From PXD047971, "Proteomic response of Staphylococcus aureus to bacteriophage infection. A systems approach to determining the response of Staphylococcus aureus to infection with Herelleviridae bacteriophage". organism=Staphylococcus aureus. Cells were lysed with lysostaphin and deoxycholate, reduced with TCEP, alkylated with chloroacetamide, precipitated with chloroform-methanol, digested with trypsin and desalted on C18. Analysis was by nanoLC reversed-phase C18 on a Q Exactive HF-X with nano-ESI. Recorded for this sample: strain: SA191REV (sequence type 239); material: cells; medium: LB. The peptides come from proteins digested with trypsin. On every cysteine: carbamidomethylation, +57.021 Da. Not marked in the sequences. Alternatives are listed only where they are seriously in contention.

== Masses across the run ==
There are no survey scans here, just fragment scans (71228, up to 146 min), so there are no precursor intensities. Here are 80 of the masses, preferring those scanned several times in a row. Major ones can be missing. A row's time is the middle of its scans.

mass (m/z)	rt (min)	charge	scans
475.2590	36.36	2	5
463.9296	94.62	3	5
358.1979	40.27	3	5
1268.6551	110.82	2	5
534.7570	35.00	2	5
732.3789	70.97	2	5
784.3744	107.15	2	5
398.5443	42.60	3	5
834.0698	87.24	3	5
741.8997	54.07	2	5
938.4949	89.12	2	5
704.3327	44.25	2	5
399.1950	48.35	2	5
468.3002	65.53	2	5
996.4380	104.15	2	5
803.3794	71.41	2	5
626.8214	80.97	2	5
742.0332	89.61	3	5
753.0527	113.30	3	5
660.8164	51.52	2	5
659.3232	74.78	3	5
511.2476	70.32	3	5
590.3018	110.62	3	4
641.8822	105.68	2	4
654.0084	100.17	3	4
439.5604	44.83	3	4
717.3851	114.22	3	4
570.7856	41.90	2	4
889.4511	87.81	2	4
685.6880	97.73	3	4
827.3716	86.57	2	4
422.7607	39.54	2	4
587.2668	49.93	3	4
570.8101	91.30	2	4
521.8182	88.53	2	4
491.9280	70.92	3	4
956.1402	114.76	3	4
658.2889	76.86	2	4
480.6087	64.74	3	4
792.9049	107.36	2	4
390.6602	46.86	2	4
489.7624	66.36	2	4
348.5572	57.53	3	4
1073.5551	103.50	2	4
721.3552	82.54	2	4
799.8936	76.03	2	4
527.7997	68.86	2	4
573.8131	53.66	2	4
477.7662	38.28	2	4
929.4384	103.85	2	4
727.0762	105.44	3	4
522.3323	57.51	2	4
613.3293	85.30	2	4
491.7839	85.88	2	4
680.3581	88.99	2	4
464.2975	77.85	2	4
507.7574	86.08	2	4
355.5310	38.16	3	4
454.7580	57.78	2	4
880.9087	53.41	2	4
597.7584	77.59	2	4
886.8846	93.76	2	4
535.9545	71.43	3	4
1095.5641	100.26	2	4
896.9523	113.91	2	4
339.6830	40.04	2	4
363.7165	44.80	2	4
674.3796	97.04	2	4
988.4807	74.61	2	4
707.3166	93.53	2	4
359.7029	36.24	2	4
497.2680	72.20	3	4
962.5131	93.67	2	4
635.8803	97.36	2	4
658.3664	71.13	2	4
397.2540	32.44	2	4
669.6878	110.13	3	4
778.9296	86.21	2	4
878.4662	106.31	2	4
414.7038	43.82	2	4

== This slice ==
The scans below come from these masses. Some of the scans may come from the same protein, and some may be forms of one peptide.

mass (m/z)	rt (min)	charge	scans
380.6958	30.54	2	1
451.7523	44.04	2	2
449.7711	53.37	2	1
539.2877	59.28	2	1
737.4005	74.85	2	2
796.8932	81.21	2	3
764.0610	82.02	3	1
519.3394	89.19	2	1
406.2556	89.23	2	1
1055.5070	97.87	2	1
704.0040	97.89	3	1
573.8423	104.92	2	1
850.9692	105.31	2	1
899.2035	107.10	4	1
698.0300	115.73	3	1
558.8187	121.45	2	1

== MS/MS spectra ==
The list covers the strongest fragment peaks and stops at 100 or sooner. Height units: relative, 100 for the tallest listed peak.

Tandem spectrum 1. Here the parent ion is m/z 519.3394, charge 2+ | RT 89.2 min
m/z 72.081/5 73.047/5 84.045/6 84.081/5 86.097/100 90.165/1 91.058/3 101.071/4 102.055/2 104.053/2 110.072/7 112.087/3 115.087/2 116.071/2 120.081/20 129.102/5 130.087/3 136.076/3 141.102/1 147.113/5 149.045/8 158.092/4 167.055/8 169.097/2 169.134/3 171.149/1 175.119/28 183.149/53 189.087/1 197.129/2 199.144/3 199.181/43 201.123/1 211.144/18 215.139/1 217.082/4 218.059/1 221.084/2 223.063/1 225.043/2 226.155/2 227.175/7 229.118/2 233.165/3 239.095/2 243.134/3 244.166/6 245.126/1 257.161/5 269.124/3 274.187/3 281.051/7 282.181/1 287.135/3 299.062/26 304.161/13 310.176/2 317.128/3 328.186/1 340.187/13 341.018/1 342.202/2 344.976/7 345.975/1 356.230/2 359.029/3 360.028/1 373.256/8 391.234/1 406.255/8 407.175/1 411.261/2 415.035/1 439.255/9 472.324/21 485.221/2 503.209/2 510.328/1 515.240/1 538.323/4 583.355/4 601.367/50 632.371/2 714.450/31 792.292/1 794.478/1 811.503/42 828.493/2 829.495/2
Fragment annotation:
175.119	y1 +R
274.187	y2 +V
373.256	y3 +V
472.324	y4 +V
601.367	y5 +E
714.450	y6 +L
811.503	y7 +P
406.255	y7++
227.175	b2 +II
158.092	y1-NH3
257.161	y2-NH3
356.230	y3-NH3
583.355	y5-H2O
794.478	y7-NH3
199.181	a2
171.149	int VV-CO
183.149	int IP-CO
199.144	int VV
201.123	int EV-CO
211.144	int IP
215.139	int LE-CO
229.118	int EV
243.134	int LE
310.176	int EVV-H2O
328.186	int EVV
340.187	int PLE
342.202	int LEV
439.255	int PLEV
538.323	int PLEVV
72.081	immonium V
84.045	immonium E-H2O
86.097	immonium L/I
102.055	immonium E
112.087	immonium R-NH3
Best match: IIPLEVVVR (0.99)
Source protein: Phosphoribosylaminoimidazole-succinocarboxamide synthase (purC, P65891)

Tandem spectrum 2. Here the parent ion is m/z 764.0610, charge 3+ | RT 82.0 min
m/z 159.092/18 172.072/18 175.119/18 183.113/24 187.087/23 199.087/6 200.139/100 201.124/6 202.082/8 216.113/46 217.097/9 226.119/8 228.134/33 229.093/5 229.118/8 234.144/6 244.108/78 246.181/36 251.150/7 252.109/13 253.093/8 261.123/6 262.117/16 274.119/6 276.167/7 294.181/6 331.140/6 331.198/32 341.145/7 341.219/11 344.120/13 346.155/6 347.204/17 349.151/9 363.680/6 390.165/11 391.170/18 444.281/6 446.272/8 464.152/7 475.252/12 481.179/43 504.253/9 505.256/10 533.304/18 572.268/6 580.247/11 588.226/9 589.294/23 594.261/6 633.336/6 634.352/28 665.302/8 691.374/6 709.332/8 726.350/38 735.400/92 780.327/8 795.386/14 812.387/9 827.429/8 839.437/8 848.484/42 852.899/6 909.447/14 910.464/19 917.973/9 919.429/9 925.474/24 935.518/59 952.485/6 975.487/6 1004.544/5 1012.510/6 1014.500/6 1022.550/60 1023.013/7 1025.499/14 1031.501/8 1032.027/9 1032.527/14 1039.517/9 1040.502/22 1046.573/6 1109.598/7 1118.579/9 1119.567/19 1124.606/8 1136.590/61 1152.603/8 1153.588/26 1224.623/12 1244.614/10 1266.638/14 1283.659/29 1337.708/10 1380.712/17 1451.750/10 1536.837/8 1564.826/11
Fragment annotation:
246.181	y2 +VK
475.252	y4 +ND
589.294	y5 +N
726.350	y6 +H
363.680	y6++
839.437	y7 +I
1025.499	y9 +DA
917.973	y16++
975.487	y17++ +D
1032.027	y18++ +I
228.134	b2 +NL
341.219	b3 +I
952.485	b8
1039.517	b9 +S
1152.603	b10 +L
1380.712	b12 +LD
1451.750	b13 +A
1564.826	b14 +I
1023.013	b18++
572.268	y5-NH3
709.332	y6-NH3
504.253	y9-H2O++
1014.500	b18-NH3++
200.139	a2
1124.606	a10
1536.837	a14
344.120	int NND
481.179	int HNND
1032.527	y18++ iso1
Best match: NLIDNRPESLLDAIHNNDVK (0.99)
Source protein: Oxidoreductase (TMSFP482_14230, A0A5S9EVE1)

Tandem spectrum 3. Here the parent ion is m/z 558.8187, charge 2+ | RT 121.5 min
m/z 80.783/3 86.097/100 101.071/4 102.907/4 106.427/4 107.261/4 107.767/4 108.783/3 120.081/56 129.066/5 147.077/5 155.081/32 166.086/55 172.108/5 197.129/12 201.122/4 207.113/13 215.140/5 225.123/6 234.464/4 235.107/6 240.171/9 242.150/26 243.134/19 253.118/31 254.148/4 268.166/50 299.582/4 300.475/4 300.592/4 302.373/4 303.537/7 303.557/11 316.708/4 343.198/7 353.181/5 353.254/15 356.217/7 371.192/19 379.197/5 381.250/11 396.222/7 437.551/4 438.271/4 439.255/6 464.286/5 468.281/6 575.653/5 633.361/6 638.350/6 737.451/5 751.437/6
Fragment annotation:
166.086	y1 +F
253.118	y2 +S
633.361	y6
129.066	b2 +GA
242.150	b3 +I
371.192	b4 +E
638.350	b7 +LPG
751.437	b8 +L
235.107	y2-H2O
353.181	b4-H2O
101.071	a2
343.198	a4
155.081	int PG
201.122	int LS
215.140	int IE-CO
225.123	int IE-H2O
243.134	int IE
268.166	int LPG
356.217	int IEL
381.250	int LPGL
468.281	int PGLLS
86.097	immonium L/I
120.081	immonium F
Best match: GAIELPGLLSF (0.99)
Source protein: Cytochrome d ubiquinol oxidase subunit I (cydA, A0AAX2K1P3)

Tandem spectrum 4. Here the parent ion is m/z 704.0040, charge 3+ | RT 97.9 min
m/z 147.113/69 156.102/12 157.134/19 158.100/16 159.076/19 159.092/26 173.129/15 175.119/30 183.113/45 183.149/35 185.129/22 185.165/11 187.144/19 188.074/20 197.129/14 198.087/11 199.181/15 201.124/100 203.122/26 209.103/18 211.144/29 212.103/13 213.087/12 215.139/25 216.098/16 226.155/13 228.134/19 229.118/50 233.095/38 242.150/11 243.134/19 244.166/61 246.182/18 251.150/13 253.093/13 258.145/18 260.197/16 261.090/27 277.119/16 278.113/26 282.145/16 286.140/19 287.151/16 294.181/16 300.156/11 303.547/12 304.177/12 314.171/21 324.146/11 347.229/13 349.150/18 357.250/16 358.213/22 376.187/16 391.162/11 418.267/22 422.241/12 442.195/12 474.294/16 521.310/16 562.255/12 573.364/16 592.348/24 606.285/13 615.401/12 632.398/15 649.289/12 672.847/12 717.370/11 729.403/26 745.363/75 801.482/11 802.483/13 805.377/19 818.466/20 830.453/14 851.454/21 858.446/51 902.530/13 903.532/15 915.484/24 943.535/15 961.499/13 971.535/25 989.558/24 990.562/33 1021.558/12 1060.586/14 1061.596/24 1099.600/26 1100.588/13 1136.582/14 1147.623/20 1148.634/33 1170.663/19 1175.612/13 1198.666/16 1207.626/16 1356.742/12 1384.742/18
Fragment annotation:
147.113	y1 +K
260.197	y2 +I
347.229	y3 +S
418.267	y4 +A
632.398	y6 +TI
818.466	y8 +GE
1060.586	y10 +EL
1175.612	y11 +D
286.140	b3 +DGI
201.124	y4-NH3++
258.145	a3
Best match: DGIFDYSHDELGETIASIK (0.98)
Source protein: Oxidoreductase (TMSFP482_14230, A0A5S9EVE1)

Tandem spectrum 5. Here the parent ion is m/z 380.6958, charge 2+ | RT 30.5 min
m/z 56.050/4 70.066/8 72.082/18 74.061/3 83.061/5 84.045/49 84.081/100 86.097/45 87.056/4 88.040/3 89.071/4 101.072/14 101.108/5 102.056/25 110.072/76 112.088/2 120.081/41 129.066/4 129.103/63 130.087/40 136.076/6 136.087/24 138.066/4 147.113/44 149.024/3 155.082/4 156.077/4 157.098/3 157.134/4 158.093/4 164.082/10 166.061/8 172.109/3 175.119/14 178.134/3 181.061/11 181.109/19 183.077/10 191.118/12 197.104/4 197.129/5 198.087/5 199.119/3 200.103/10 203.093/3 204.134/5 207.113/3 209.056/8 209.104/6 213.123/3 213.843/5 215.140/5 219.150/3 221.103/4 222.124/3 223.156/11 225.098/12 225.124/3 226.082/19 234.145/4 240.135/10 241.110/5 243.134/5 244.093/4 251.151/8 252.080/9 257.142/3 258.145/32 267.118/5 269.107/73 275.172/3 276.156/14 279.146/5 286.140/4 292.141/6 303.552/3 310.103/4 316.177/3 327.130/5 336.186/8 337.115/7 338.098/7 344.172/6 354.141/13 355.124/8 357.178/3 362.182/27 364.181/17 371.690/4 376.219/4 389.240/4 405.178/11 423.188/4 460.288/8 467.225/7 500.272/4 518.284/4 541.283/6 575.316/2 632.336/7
Fragment annotation:
147.113	y1 +K
276.156	y2 +E
389.240	y3 +I
518.284	y4 +E
129.103	y1-H2O
130.087	y1-NH3
258.145	y2-H2O
500.272	y4-H2O
225.098	b3-H2O
226.082	b3-NH3
354.141	b4-H2O
355.124	b4-NH3
467.225	b5-H2O
101.072	a1
158.093	a2
371.690	prec-H2O++
244.093	int GGE
357.178	int GGEI
84.045	immonium E-H2O
84.081	immonium K-NH3
86.097	immonium L/I
101.108	immonium K
102.056	immonium E
Best match: QGGEIEK (0.98)
Source protein: Cytochrome d ubiquinol oxidase subunit I (cydA, A0AAX2K1P3)

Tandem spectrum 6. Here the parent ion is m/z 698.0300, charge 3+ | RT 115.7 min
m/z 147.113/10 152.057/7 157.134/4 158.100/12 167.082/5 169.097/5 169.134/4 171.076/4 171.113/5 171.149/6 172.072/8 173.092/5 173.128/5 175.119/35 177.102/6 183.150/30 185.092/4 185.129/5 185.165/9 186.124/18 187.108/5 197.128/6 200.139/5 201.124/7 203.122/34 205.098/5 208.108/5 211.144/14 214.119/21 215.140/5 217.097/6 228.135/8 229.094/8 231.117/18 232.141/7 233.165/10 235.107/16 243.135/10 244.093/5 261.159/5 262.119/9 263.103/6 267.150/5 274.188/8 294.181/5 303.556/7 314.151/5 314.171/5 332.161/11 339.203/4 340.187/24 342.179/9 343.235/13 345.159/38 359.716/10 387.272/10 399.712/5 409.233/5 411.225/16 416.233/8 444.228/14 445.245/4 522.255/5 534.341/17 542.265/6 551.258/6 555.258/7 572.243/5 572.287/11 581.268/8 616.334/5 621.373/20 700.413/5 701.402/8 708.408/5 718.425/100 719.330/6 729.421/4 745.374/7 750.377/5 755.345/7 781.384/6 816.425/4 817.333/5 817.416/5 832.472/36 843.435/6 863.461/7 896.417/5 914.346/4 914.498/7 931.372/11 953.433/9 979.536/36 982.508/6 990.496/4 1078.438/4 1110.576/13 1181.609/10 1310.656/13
Fragment annotation:
175.119	y1 +R
274.188	y2 +V
387.272	y3 +I
534.341	y4 +F
621.373	y5 +S
718.425	y6 +P
359.716	y6++
832.472	y7 +N
979.536	y8 +F
1110.576	y9 +M
1181.609	y10 +A
1310.656	y11 +E
231.117	b2 +MV
345.159	b3 +N
444.228	b4 +V
572.287	b5 +Q
982.508	b9
700.413	y6-H2O
701.402	y6-NH3
816.425	y14-NH3++
555.258	b5-NH3
203.122	a2
416.233	a4
167.082	int PS-H2O
185.092	int PS
186.124	int VN-CO
200.139	int VQ-CO
214.119	int VN
215.140	int IE-CO
217.097	int SF-H2O
228.135	int VQ
233.165	int FI-CO
235.107	int SF
243.135	int IE
261.159	int FI
262.119	int FN
314.151	int PSF-H2O
314.171	int IEA
332.161	int PSF
339.203	int QPI
340.187	int PIE
342.179	int NVQ
411.225	int PIEA
445.245	int PSFI
542.265	int PIEAM
Best match: MVNVQPIEAMFNPSFIVR (0.99)
Source protein: Cytochrome d ubiquinol oxidase subunit I (cydA, A0AAX2K1P3)
Probable co-eluting peptide: LPIEYLANIFTAGDTEPVK (3+), giving y1 147.113, b2 211.144, y3 343.235, b5 616.334, b6 729.421, y7 745.374, b8 914.498

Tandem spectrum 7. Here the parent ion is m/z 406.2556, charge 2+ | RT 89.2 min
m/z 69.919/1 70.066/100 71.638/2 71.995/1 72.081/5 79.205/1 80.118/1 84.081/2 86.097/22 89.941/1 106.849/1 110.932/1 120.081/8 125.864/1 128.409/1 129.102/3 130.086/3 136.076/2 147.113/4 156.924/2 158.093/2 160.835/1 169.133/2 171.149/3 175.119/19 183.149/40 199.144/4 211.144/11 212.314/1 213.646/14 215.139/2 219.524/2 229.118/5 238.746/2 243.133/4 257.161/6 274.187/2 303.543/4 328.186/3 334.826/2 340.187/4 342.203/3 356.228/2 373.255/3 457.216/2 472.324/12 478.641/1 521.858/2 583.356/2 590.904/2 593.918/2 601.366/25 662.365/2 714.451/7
Compared with scan 1, this peptide measures about 226.17 Da lighter. Shared peaks include that scan's y1, y2, y3, y4, y5 and y6.
Fragment annotation:
175.119	y1 +R
274.187	y2 +V
373.255	y3 +V
472.324	y4 +V
601.366	y5 +E
714.451	y6 +L
211.144	b2 +PL
340.187	b3 +E
158.093	y1-NH3
257.161	y2-NH3
356.228	y3-NH3
583.356	y5-H2O
183.149	a2
171.149	int VV-CO
199.144	int VV
215.139	int LE-CO
229.118	int EV
243.133	int LE
328.186	int EVV
342.203	int LEV
70.066	immonium P
72.081	immonium V
86.097	immonium L/I
Best match: PLEVVVR (0.99)
Source protein: Phosphoribosylaminoimidazole-succinocarboxamide synthase (purC, P65891)

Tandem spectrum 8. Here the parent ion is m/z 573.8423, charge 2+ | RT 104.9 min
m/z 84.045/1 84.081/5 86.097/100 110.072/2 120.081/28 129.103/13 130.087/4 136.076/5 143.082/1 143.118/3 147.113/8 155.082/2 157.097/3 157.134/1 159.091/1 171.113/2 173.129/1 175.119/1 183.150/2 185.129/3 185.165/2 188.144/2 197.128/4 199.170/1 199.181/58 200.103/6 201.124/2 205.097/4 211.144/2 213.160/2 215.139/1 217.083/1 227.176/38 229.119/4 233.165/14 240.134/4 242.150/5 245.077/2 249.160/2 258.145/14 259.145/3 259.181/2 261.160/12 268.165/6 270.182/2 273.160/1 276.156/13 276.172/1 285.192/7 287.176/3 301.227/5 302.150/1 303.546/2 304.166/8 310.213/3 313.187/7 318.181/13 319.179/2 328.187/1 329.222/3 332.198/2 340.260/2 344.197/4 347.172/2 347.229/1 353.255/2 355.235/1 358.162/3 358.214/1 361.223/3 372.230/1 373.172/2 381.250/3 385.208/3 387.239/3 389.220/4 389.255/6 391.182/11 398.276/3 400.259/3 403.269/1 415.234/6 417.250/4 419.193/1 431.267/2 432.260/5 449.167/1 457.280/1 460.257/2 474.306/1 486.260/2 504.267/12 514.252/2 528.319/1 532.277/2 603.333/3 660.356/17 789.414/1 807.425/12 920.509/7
Fragment annotation:
147.113	y1 +K
276.156	y2 +E
391.182	y3 +D
504.267	y4 +L
603.333	y5 +V
660.356	y6 +G
807.425	y7 +F
920.509	y8 +L
227.176	b2 +LL
340.260	b3 +L
129.103	y1-H2O
130.087	y1-NH3
258.145	y2-H2O
373.172	y3-H2O
486.260	y4-H2O
789.414	y7-H2O
199.181	a2
157.097	int GV
185.165	int VL-CO
201.124	int LD-CO
205.097	int FG
213.160	int VL
217.083	int DE-CO
229.119	int LD
233.165	int LF-CO
245.077	int DE
261.160	int LF
270.182	int GVL
304.166	int FGV
318.181	int LFG
328.187	int VLD
358.162	int LDE
385.208	int GVLD
417.250	int LFGV
431.267	int LLFG
84.045	immonium E-H2O
84.081	immonium K-NH3
86.097	immonium L/I
120.081	immonium F
Best match: LLLFGVLDEK (0.99)
Source protein: Cytochrome d ubiquinol oxidase subunit I (cydA, A0AAX2K1P3)

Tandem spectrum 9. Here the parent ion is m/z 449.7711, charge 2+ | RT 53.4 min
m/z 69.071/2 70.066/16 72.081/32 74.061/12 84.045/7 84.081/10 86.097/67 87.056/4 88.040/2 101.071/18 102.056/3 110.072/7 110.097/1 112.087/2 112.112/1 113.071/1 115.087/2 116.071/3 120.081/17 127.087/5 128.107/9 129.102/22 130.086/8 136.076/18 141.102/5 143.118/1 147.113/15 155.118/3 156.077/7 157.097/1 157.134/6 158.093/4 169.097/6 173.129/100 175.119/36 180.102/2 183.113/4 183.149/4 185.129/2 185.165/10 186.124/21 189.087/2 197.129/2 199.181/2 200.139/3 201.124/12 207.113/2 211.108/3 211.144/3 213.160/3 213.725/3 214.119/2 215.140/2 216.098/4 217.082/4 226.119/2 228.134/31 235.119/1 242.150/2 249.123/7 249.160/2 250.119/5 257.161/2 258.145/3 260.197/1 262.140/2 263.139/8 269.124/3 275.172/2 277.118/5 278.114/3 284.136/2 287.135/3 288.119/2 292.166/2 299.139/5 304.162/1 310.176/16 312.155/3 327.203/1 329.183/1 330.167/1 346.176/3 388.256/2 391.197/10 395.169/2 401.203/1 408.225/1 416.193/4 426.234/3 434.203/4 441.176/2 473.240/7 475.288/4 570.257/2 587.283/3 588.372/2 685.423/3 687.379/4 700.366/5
Fragment annotation:
147.113	y1 +K
260.197	y2 +I
388.256	y3 +Q
475.288	y4 +S
588.372	y5 +L
685.423	y6 +P
214.119	b2 +NV
129.102	y1-H2O
130.086	y1-NH3
87.056	a1
186.124	a2
329.183	int LSQ
426.234	int PLSQ
70.066	immonium P
72.081	immonium V
84.045	immonium Q-NH3
84.081	immonium K-NH3
86.097	immonium L/I
101.071	immonium Q
Best match: NVPLSQIK (0.90)
Source protein: Uncharacterized protein (SALFYP88_00475, A0A6J9UPF6)

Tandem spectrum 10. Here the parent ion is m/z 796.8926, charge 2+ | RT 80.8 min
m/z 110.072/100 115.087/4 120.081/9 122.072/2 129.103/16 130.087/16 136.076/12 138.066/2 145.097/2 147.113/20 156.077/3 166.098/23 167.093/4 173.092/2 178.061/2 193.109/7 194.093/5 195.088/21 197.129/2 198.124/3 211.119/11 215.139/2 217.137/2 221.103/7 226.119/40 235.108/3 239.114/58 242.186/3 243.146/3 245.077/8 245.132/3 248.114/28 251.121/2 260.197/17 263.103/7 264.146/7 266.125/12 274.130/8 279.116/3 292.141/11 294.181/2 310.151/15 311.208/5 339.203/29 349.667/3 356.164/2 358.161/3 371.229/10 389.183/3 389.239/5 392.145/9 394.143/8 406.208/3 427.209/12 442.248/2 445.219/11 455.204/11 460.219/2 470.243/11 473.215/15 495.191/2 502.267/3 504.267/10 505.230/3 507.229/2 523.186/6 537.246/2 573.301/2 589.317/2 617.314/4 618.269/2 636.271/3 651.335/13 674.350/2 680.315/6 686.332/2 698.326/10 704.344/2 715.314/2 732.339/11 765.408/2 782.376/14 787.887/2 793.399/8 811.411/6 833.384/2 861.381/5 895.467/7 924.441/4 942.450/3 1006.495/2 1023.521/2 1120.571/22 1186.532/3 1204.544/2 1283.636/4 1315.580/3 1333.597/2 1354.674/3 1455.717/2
Fragment annotation:
147.113	y1 +K
260.197	y2 +L
389.239	y3 +E
504.267	y4 +D
651.335	y5 +F
942.450	b9
1204.544	b11 +FD
129.103	y1-H2O
130.087	y1-NH3
242.186	y2-H2O
371.229	y3-H2O
924.441	b9-H2O
1186.532	b11-H2O
1315.580	b12-H2O
787.887	prec-H2O++
120.081	immonium F
Best match: DPLDETISAFDELK (0.75)
Source protein: Oxidoreductase (TMSFP482_14230, A0A5S9EVE1), if the peptide is right

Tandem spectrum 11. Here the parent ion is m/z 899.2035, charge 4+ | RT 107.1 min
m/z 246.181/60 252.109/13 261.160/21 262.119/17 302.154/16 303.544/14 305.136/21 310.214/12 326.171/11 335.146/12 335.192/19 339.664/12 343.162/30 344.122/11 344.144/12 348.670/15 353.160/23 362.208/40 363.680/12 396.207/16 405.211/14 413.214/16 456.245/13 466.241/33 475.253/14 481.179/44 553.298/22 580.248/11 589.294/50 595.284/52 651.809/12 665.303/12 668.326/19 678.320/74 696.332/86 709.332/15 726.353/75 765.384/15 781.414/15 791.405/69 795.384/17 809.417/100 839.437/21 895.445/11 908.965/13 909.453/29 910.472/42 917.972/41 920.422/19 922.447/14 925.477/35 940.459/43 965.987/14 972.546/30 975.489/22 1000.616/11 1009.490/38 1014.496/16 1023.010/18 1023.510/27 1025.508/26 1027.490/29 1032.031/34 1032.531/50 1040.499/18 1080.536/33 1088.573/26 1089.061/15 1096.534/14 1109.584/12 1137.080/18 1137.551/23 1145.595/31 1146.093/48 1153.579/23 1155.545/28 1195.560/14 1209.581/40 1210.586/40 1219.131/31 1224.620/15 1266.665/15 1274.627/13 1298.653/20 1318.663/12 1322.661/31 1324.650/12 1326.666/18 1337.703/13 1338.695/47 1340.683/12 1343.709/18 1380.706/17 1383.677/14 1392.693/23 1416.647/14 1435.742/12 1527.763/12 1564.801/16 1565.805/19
Fragment annotation:
246.181	y2 +VK
475.253	y4 +ND
589.294	y5 +N
726.353	y6 +H
363.680	y6++
839.437	y7 +I
910.472	y8 +A
1025.508	y9 +D
1338.695	y12 +SLL
1564.801	y14 +PE
917.972	y16++ +NR
975.489	y17++ +D
1032.031	y18++ +I
1088.573	y19++ +L
1145.595	y20++ +N
1219.131	y21++ +F
1326.666	y23++ +SQ
353.160	b3 +HSQ
466.241	b4 +I
595.284	b5 +E
696.332	b6 +T
348.670	b6++
809.417	b7 +I
405.211	b7++
940.459	b8 +M
1027.490	b9 +S
1155.545	b10 +Q
651.809	b11++ +F
1416.647	b12 +N
765.384	b13++ +L
1014.496	b17++
709.332	y6-NH3
908.965	y16-H2O++
909.453	y16-NH3++
1023.510	y18-NH3++
1137.080	y20-NH3++
1383.677	y24-NH3++
335.146	b3-H2O
678.320	b6-H2O
339.664	b6-H2O++
791.405	b7-H2O
396.207	b7-H2O++
922.447	b8-H2O
252.109	int HN
262.119	int FN
343.162	int IDN
344.122	int NND
456.245	int NLID
481.179	int HNND
1032.531	y18++ iso1
1146.093	y20++ iso1
1565.805	y14 iso1
Best match: HSQIETIMSQFNLIDNRPESLLDAIHNNDVK as its M+2 isotope (0.99)
Source protein: Oxidoreductase (TMSFP482_14230, A0A5S9EVE1)

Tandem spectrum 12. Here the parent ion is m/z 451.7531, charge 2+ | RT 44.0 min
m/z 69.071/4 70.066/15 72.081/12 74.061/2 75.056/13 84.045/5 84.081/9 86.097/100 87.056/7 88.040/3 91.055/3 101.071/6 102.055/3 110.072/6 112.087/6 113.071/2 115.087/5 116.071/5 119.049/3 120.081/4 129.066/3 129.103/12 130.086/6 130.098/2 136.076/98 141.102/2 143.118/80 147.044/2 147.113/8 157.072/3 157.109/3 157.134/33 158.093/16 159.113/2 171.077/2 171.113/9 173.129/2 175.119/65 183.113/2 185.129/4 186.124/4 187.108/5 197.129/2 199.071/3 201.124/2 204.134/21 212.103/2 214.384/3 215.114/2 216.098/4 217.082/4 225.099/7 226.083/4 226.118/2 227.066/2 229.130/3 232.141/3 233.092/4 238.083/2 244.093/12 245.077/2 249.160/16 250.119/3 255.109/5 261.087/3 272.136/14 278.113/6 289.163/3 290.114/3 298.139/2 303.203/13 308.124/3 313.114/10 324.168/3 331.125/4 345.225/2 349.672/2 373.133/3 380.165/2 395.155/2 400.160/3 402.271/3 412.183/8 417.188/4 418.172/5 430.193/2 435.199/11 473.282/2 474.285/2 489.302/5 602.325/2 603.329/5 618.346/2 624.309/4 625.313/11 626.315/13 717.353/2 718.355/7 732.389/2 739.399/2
Fragment annotation:
147.113	y1 +K
204.134	y2 +G
303.203	y3 +V
402.271	y4 +V
489.302	y5 +S
618.346	y6 +E
732.389	y7 +N
171.113	b2 +GI
129.103	y1-H2O
130.086	y1-NH3
186.124	y2-H2O
187.108	y2-NH3
143.118	a2
313.114	int NES-H2O
331.125	int NES
430.193	int NESV
72.081	immonium V
84.045	immonium E-H2O
84.081	immonium K-NH3
86.097	immonium L/I
87.056	immonium N
102.055	immonium E
Best match: GINESVVGK (0.90)
Source protein: Oxidoreductase (TMSFP482_14230, A0A5S9EVE1)

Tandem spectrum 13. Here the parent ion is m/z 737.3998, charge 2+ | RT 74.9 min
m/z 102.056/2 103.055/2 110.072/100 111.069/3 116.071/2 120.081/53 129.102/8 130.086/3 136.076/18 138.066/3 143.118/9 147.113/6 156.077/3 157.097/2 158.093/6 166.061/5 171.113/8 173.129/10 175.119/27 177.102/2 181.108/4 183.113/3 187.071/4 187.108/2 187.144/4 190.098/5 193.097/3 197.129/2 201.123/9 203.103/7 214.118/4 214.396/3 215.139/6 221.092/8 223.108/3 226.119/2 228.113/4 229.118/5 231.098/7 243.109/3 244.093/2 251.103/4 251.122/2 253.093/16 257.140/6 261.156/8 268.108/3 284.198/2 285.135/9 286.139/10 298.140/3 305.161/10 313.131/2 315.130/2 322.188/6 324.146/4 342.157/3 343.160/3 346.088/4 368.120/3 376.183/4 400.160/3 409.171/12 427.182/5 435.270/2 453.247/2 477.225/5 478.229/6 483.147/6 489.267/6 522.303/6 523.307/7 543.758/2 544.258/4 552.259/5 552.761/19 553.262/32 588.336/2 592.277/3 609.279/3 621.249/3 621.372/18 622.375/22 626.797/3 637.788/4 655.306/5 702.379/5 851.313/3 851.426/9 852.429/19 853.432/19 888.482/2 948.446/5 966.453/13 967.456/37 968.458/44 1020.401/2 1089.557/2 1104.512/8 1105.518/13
Fragment annotation:
147.113	y1 +K
261.156	y2 +N
376.183	y3 +D
489.267	y4 +L
588.336	y5 +V
702.379	y6 +N
888.482	y8 +SV
1089.557	y10 +SN
171.113	b2 +GL
284.198	b3 +L
129.102	y1-H2O
130.086	y1-NH3
143.118	a2
Best match: GLLTSNSVNVLDNK (0.90)
Source protein: Oxidoreductase (TMSFP482_14230, A0A5S9EVE1)
Probable co-eluting peptide: YGFHDDDVSIFR (2+), giving y1 175.119, b2 221.092, y2 322.188, y3 435.270, y4 522.303, y5 621.372, y7 851.426, y8 966.453

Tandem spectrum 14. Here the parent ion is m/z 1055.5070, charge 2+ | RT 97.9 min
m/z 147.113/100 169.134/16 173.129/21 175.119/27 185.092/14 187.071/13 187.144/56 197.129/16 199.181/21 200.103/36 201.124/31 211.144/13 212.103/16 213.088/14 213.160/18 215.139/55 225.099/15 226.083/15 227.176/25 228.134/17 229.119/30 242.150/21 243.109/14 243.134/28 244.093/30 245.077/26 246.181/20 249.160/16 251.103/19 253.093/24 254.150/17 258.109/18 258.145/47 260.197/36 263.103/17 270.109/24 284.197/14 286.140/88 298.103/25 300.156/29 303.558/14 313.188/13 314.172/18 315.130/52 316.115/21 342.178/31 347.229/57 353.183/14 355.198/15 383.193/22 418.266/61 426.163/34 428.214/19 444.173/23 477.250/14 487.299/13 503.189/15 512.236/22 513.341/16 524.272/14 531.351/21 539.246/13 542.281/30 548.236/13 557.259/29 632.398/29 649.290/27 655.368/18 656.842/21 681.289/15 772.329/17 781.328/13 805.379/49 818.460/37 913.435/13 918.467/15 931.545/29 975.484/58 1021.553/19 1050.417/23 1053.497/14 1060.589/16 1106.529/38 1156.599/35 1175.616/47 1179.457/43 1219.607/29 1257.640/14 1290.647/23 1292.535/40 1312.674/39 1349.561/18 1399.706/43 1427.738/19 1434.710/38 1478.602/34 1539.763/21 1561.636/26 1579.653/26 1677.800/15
Same neutral mass as scan 4, in a different charge state and at about the same time. The peaks in common include scan 4's y1, y2, y3, y4, y6, y8, y10 and y11.
Fragment annotation:
147.113	y1 +K
260.197	y2 +I
347.229	y3 +S
418.266	y4 +A
531.351	y5 +I
632.398	y6 +T
818.460	y8 +GE
931.545	y9 +L
1060.589	y10 +E
1175.616	y11 +D
1312.674	y12 +H
656.842	y12++
1399.706	y13 +S
1677.800	y15 +DY
286.140	b3 +DGI
548.236	b5 +FD
1050.417	b9
1179.457	b10 +E
1292.535	b11 +L
1349.561	b12 +G
1478.602	b13 +E
1579.653	b14 +T
513.341	y5-H2O
1561.636	b14-H2O
781.328	b14-H2O++
258.145	a3
300.156	int ELG
426.163	int FDY
503.189	int DYSH
539.246	int IFDY
Best match: DGIFDYSHDELGETIASIK (0.99)
Source protein: Oxidoreductase (TMSFP482_14230, A0A5S9EVE1)

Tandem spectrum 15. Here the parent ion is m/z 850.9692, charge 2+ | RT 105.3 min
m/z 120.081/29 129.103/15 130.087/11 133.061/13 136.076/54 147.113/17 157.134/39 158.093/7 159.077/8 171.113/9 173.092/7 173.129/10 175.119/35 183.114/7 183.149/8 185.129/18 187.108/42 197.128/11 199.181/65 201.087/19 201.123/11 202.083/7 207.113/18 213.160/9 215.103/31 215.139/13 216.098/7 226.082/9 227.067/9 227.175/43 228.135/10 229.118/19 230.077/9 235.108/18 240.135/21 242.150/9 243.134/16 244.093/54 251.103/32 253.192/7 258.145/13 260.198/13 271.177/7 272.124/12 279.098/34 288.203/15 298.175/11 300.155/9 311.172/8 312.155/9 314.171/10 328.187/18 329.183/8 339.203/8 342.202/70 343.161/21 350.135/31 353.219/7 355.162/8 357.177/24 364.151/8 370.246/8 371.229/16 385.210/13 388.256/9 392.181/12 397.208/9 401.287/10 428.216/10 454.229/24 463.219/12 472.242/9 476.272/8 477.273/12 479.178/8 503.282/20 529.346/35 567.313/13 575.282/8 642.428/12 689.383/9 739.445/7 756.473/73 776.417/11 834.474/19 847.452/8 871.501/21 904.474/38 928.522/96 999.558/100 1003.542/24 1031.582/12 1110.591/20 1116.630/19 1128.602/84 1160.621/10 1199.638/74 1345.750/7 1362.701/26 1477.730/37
Fragment annotation:
147.113	y1 +K
260.198	y2 +L
388.256	y3 +Q
503.282	y4 +D
689.383	y6 +SV
776.417	y7 +S
847.452	y8 +A
904.474	y9 +G
1003.542	y10 +V
1116.630	y11 +I
215.103	b2 +DV
328.187	b3 +L
385.210	b4 +G
472.242	b5 +S
129.103	y1-H2O
130.087	y1-NH3
370.246	y3-H2O
371.229	y3-NH3
454.229	b5-H2O
567.313	b6-H2O
187.108	a2
Best match: DVLGSIIVGASSVDQLK (0.90)
Source protein: Oxidoreductase (TMSFP482_14230, A0A5S9EVE1)

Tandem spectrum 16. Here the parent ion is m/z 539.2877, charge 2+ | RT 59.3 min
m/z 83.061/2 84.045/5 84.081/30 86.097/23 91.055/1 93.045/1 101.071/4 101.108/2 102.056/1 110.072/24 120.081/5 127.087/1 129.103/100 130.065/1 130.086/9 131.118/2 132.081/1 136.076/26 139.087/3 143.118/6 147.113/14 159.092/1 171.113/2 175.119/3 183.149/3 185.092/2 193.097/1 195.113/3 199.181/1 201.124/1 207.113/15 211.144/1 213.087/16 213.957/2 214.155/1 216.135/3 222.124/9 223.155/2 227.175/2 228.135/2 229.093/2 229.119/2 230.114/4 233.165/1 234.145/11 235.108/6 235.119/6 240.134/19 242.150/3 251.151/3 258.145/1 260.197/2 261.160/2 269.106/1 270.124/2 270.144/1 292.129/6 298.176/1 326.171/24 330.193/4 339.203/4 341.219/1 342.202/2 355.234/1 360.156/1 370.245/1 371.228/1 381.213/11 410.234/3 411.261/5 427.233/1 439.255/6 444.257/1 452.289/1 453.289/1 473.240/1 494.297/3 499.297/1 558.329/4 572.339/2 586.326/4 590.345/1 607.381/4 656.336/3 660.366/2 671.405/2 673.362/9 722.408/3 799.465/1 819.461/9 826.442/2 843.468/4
Fragment annotation:
230.114	y2 +PN
499.297	y4 +IR
586.326	y5 +S
673.362	y6 +S
843.468	y8 +GI
235.108	b2 +AY
292.129	b3 +G
213.087	y2-NH3
656.336	y6-NH3
826.442	y8-NH3
207.113	a2
240.134	int GIS-H2O
258.145	int GIS
444.257	int SSIR
86.097	immonium L/I
136.076	immonium Y
Best match: AYGISSIRPN (0.85)
Source protein: Oxidoreductase (TMSFP482_14230, A0A5S9EVE1)

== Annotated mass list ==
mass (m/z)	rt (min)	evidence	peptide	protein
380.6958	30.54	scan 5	QGGEIEK	cydA
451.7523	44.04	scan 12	GINESVVGK	Oxidoreductase (A0A5S9EVE1)
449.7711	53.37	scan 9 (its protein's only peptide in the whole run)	NVPLSQIK	Uncharacterized protein (A0A6J9UPF6) (rests on one peptide)
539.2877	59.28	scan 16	AYGISSIRPN	Oxidoreductase (A0A5S9EVE1)
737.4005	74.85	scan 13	GLLTSNSVNVLDNK	Oxidoreductase (A0A5S9EVE1)
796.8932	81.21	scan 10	DPLDETISAFDELK (uncertain)	Oxidoreductase (A0A5S9EVE1), if the peptide is right
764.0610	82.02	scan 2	NLIDNRPESLLDAIHNNDVK	Oxidoreductase (A0A5S9EVE1)
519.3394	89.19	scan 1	IIPLEVVVR	purC
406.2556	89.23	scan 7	PLEVVVR	purC
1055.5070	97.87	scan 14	DGIFDYSHDELGETIASIK	Oxidoreductase (A0A5S9EVE1)
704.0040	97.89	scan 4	DGIFDYSHDELGETIASIK	Oxidoreductase (A0A5S9EVE1)
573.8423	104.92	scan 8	LLLFGVLDEK	cydA
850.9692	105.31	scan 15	DVLGSIIVGASSVDQLK	Oxidoreductase (A0A5S9EVE1)
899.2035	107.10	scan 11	HSQIETIMSQFNLIDNRPESLLDAIHNNDVK as its M+2 isotope	Oxidoreductase (A0A5S9EVE1)
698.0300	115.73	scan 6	MVNVQPIEAMFNPSFIVR	cydA
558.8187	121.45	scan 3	GAIELPGLLSF	cydA

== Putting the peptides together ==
- Scans 1 and 7: 2 peptides of Phosphoribosylaminoimidazole-succinocarboxamide synthase (purC, P65891). These scans cover residues 83-91 of its 234 residues.
- Scans 2, 4, 11, 12, 13, 14, 15 and 16: 7 peptides of Oxidoreductase (TMSFP482_14230, A0A5S9EVE1). These scans cover residues 53-61, 145-154, 162-192, 202-215, 218-236 and 254-270 of its 302 residues. Scan 10 may belong here too.
- Scans 3, 5, 6 and 8: 4 peptides of Cytochrome d ubiquinol oxidase subunit I (cydA, A0AAX2K1P3). These scans cover residues 163-180, 268-277, 283-293 and 447-453 of its 453 residues.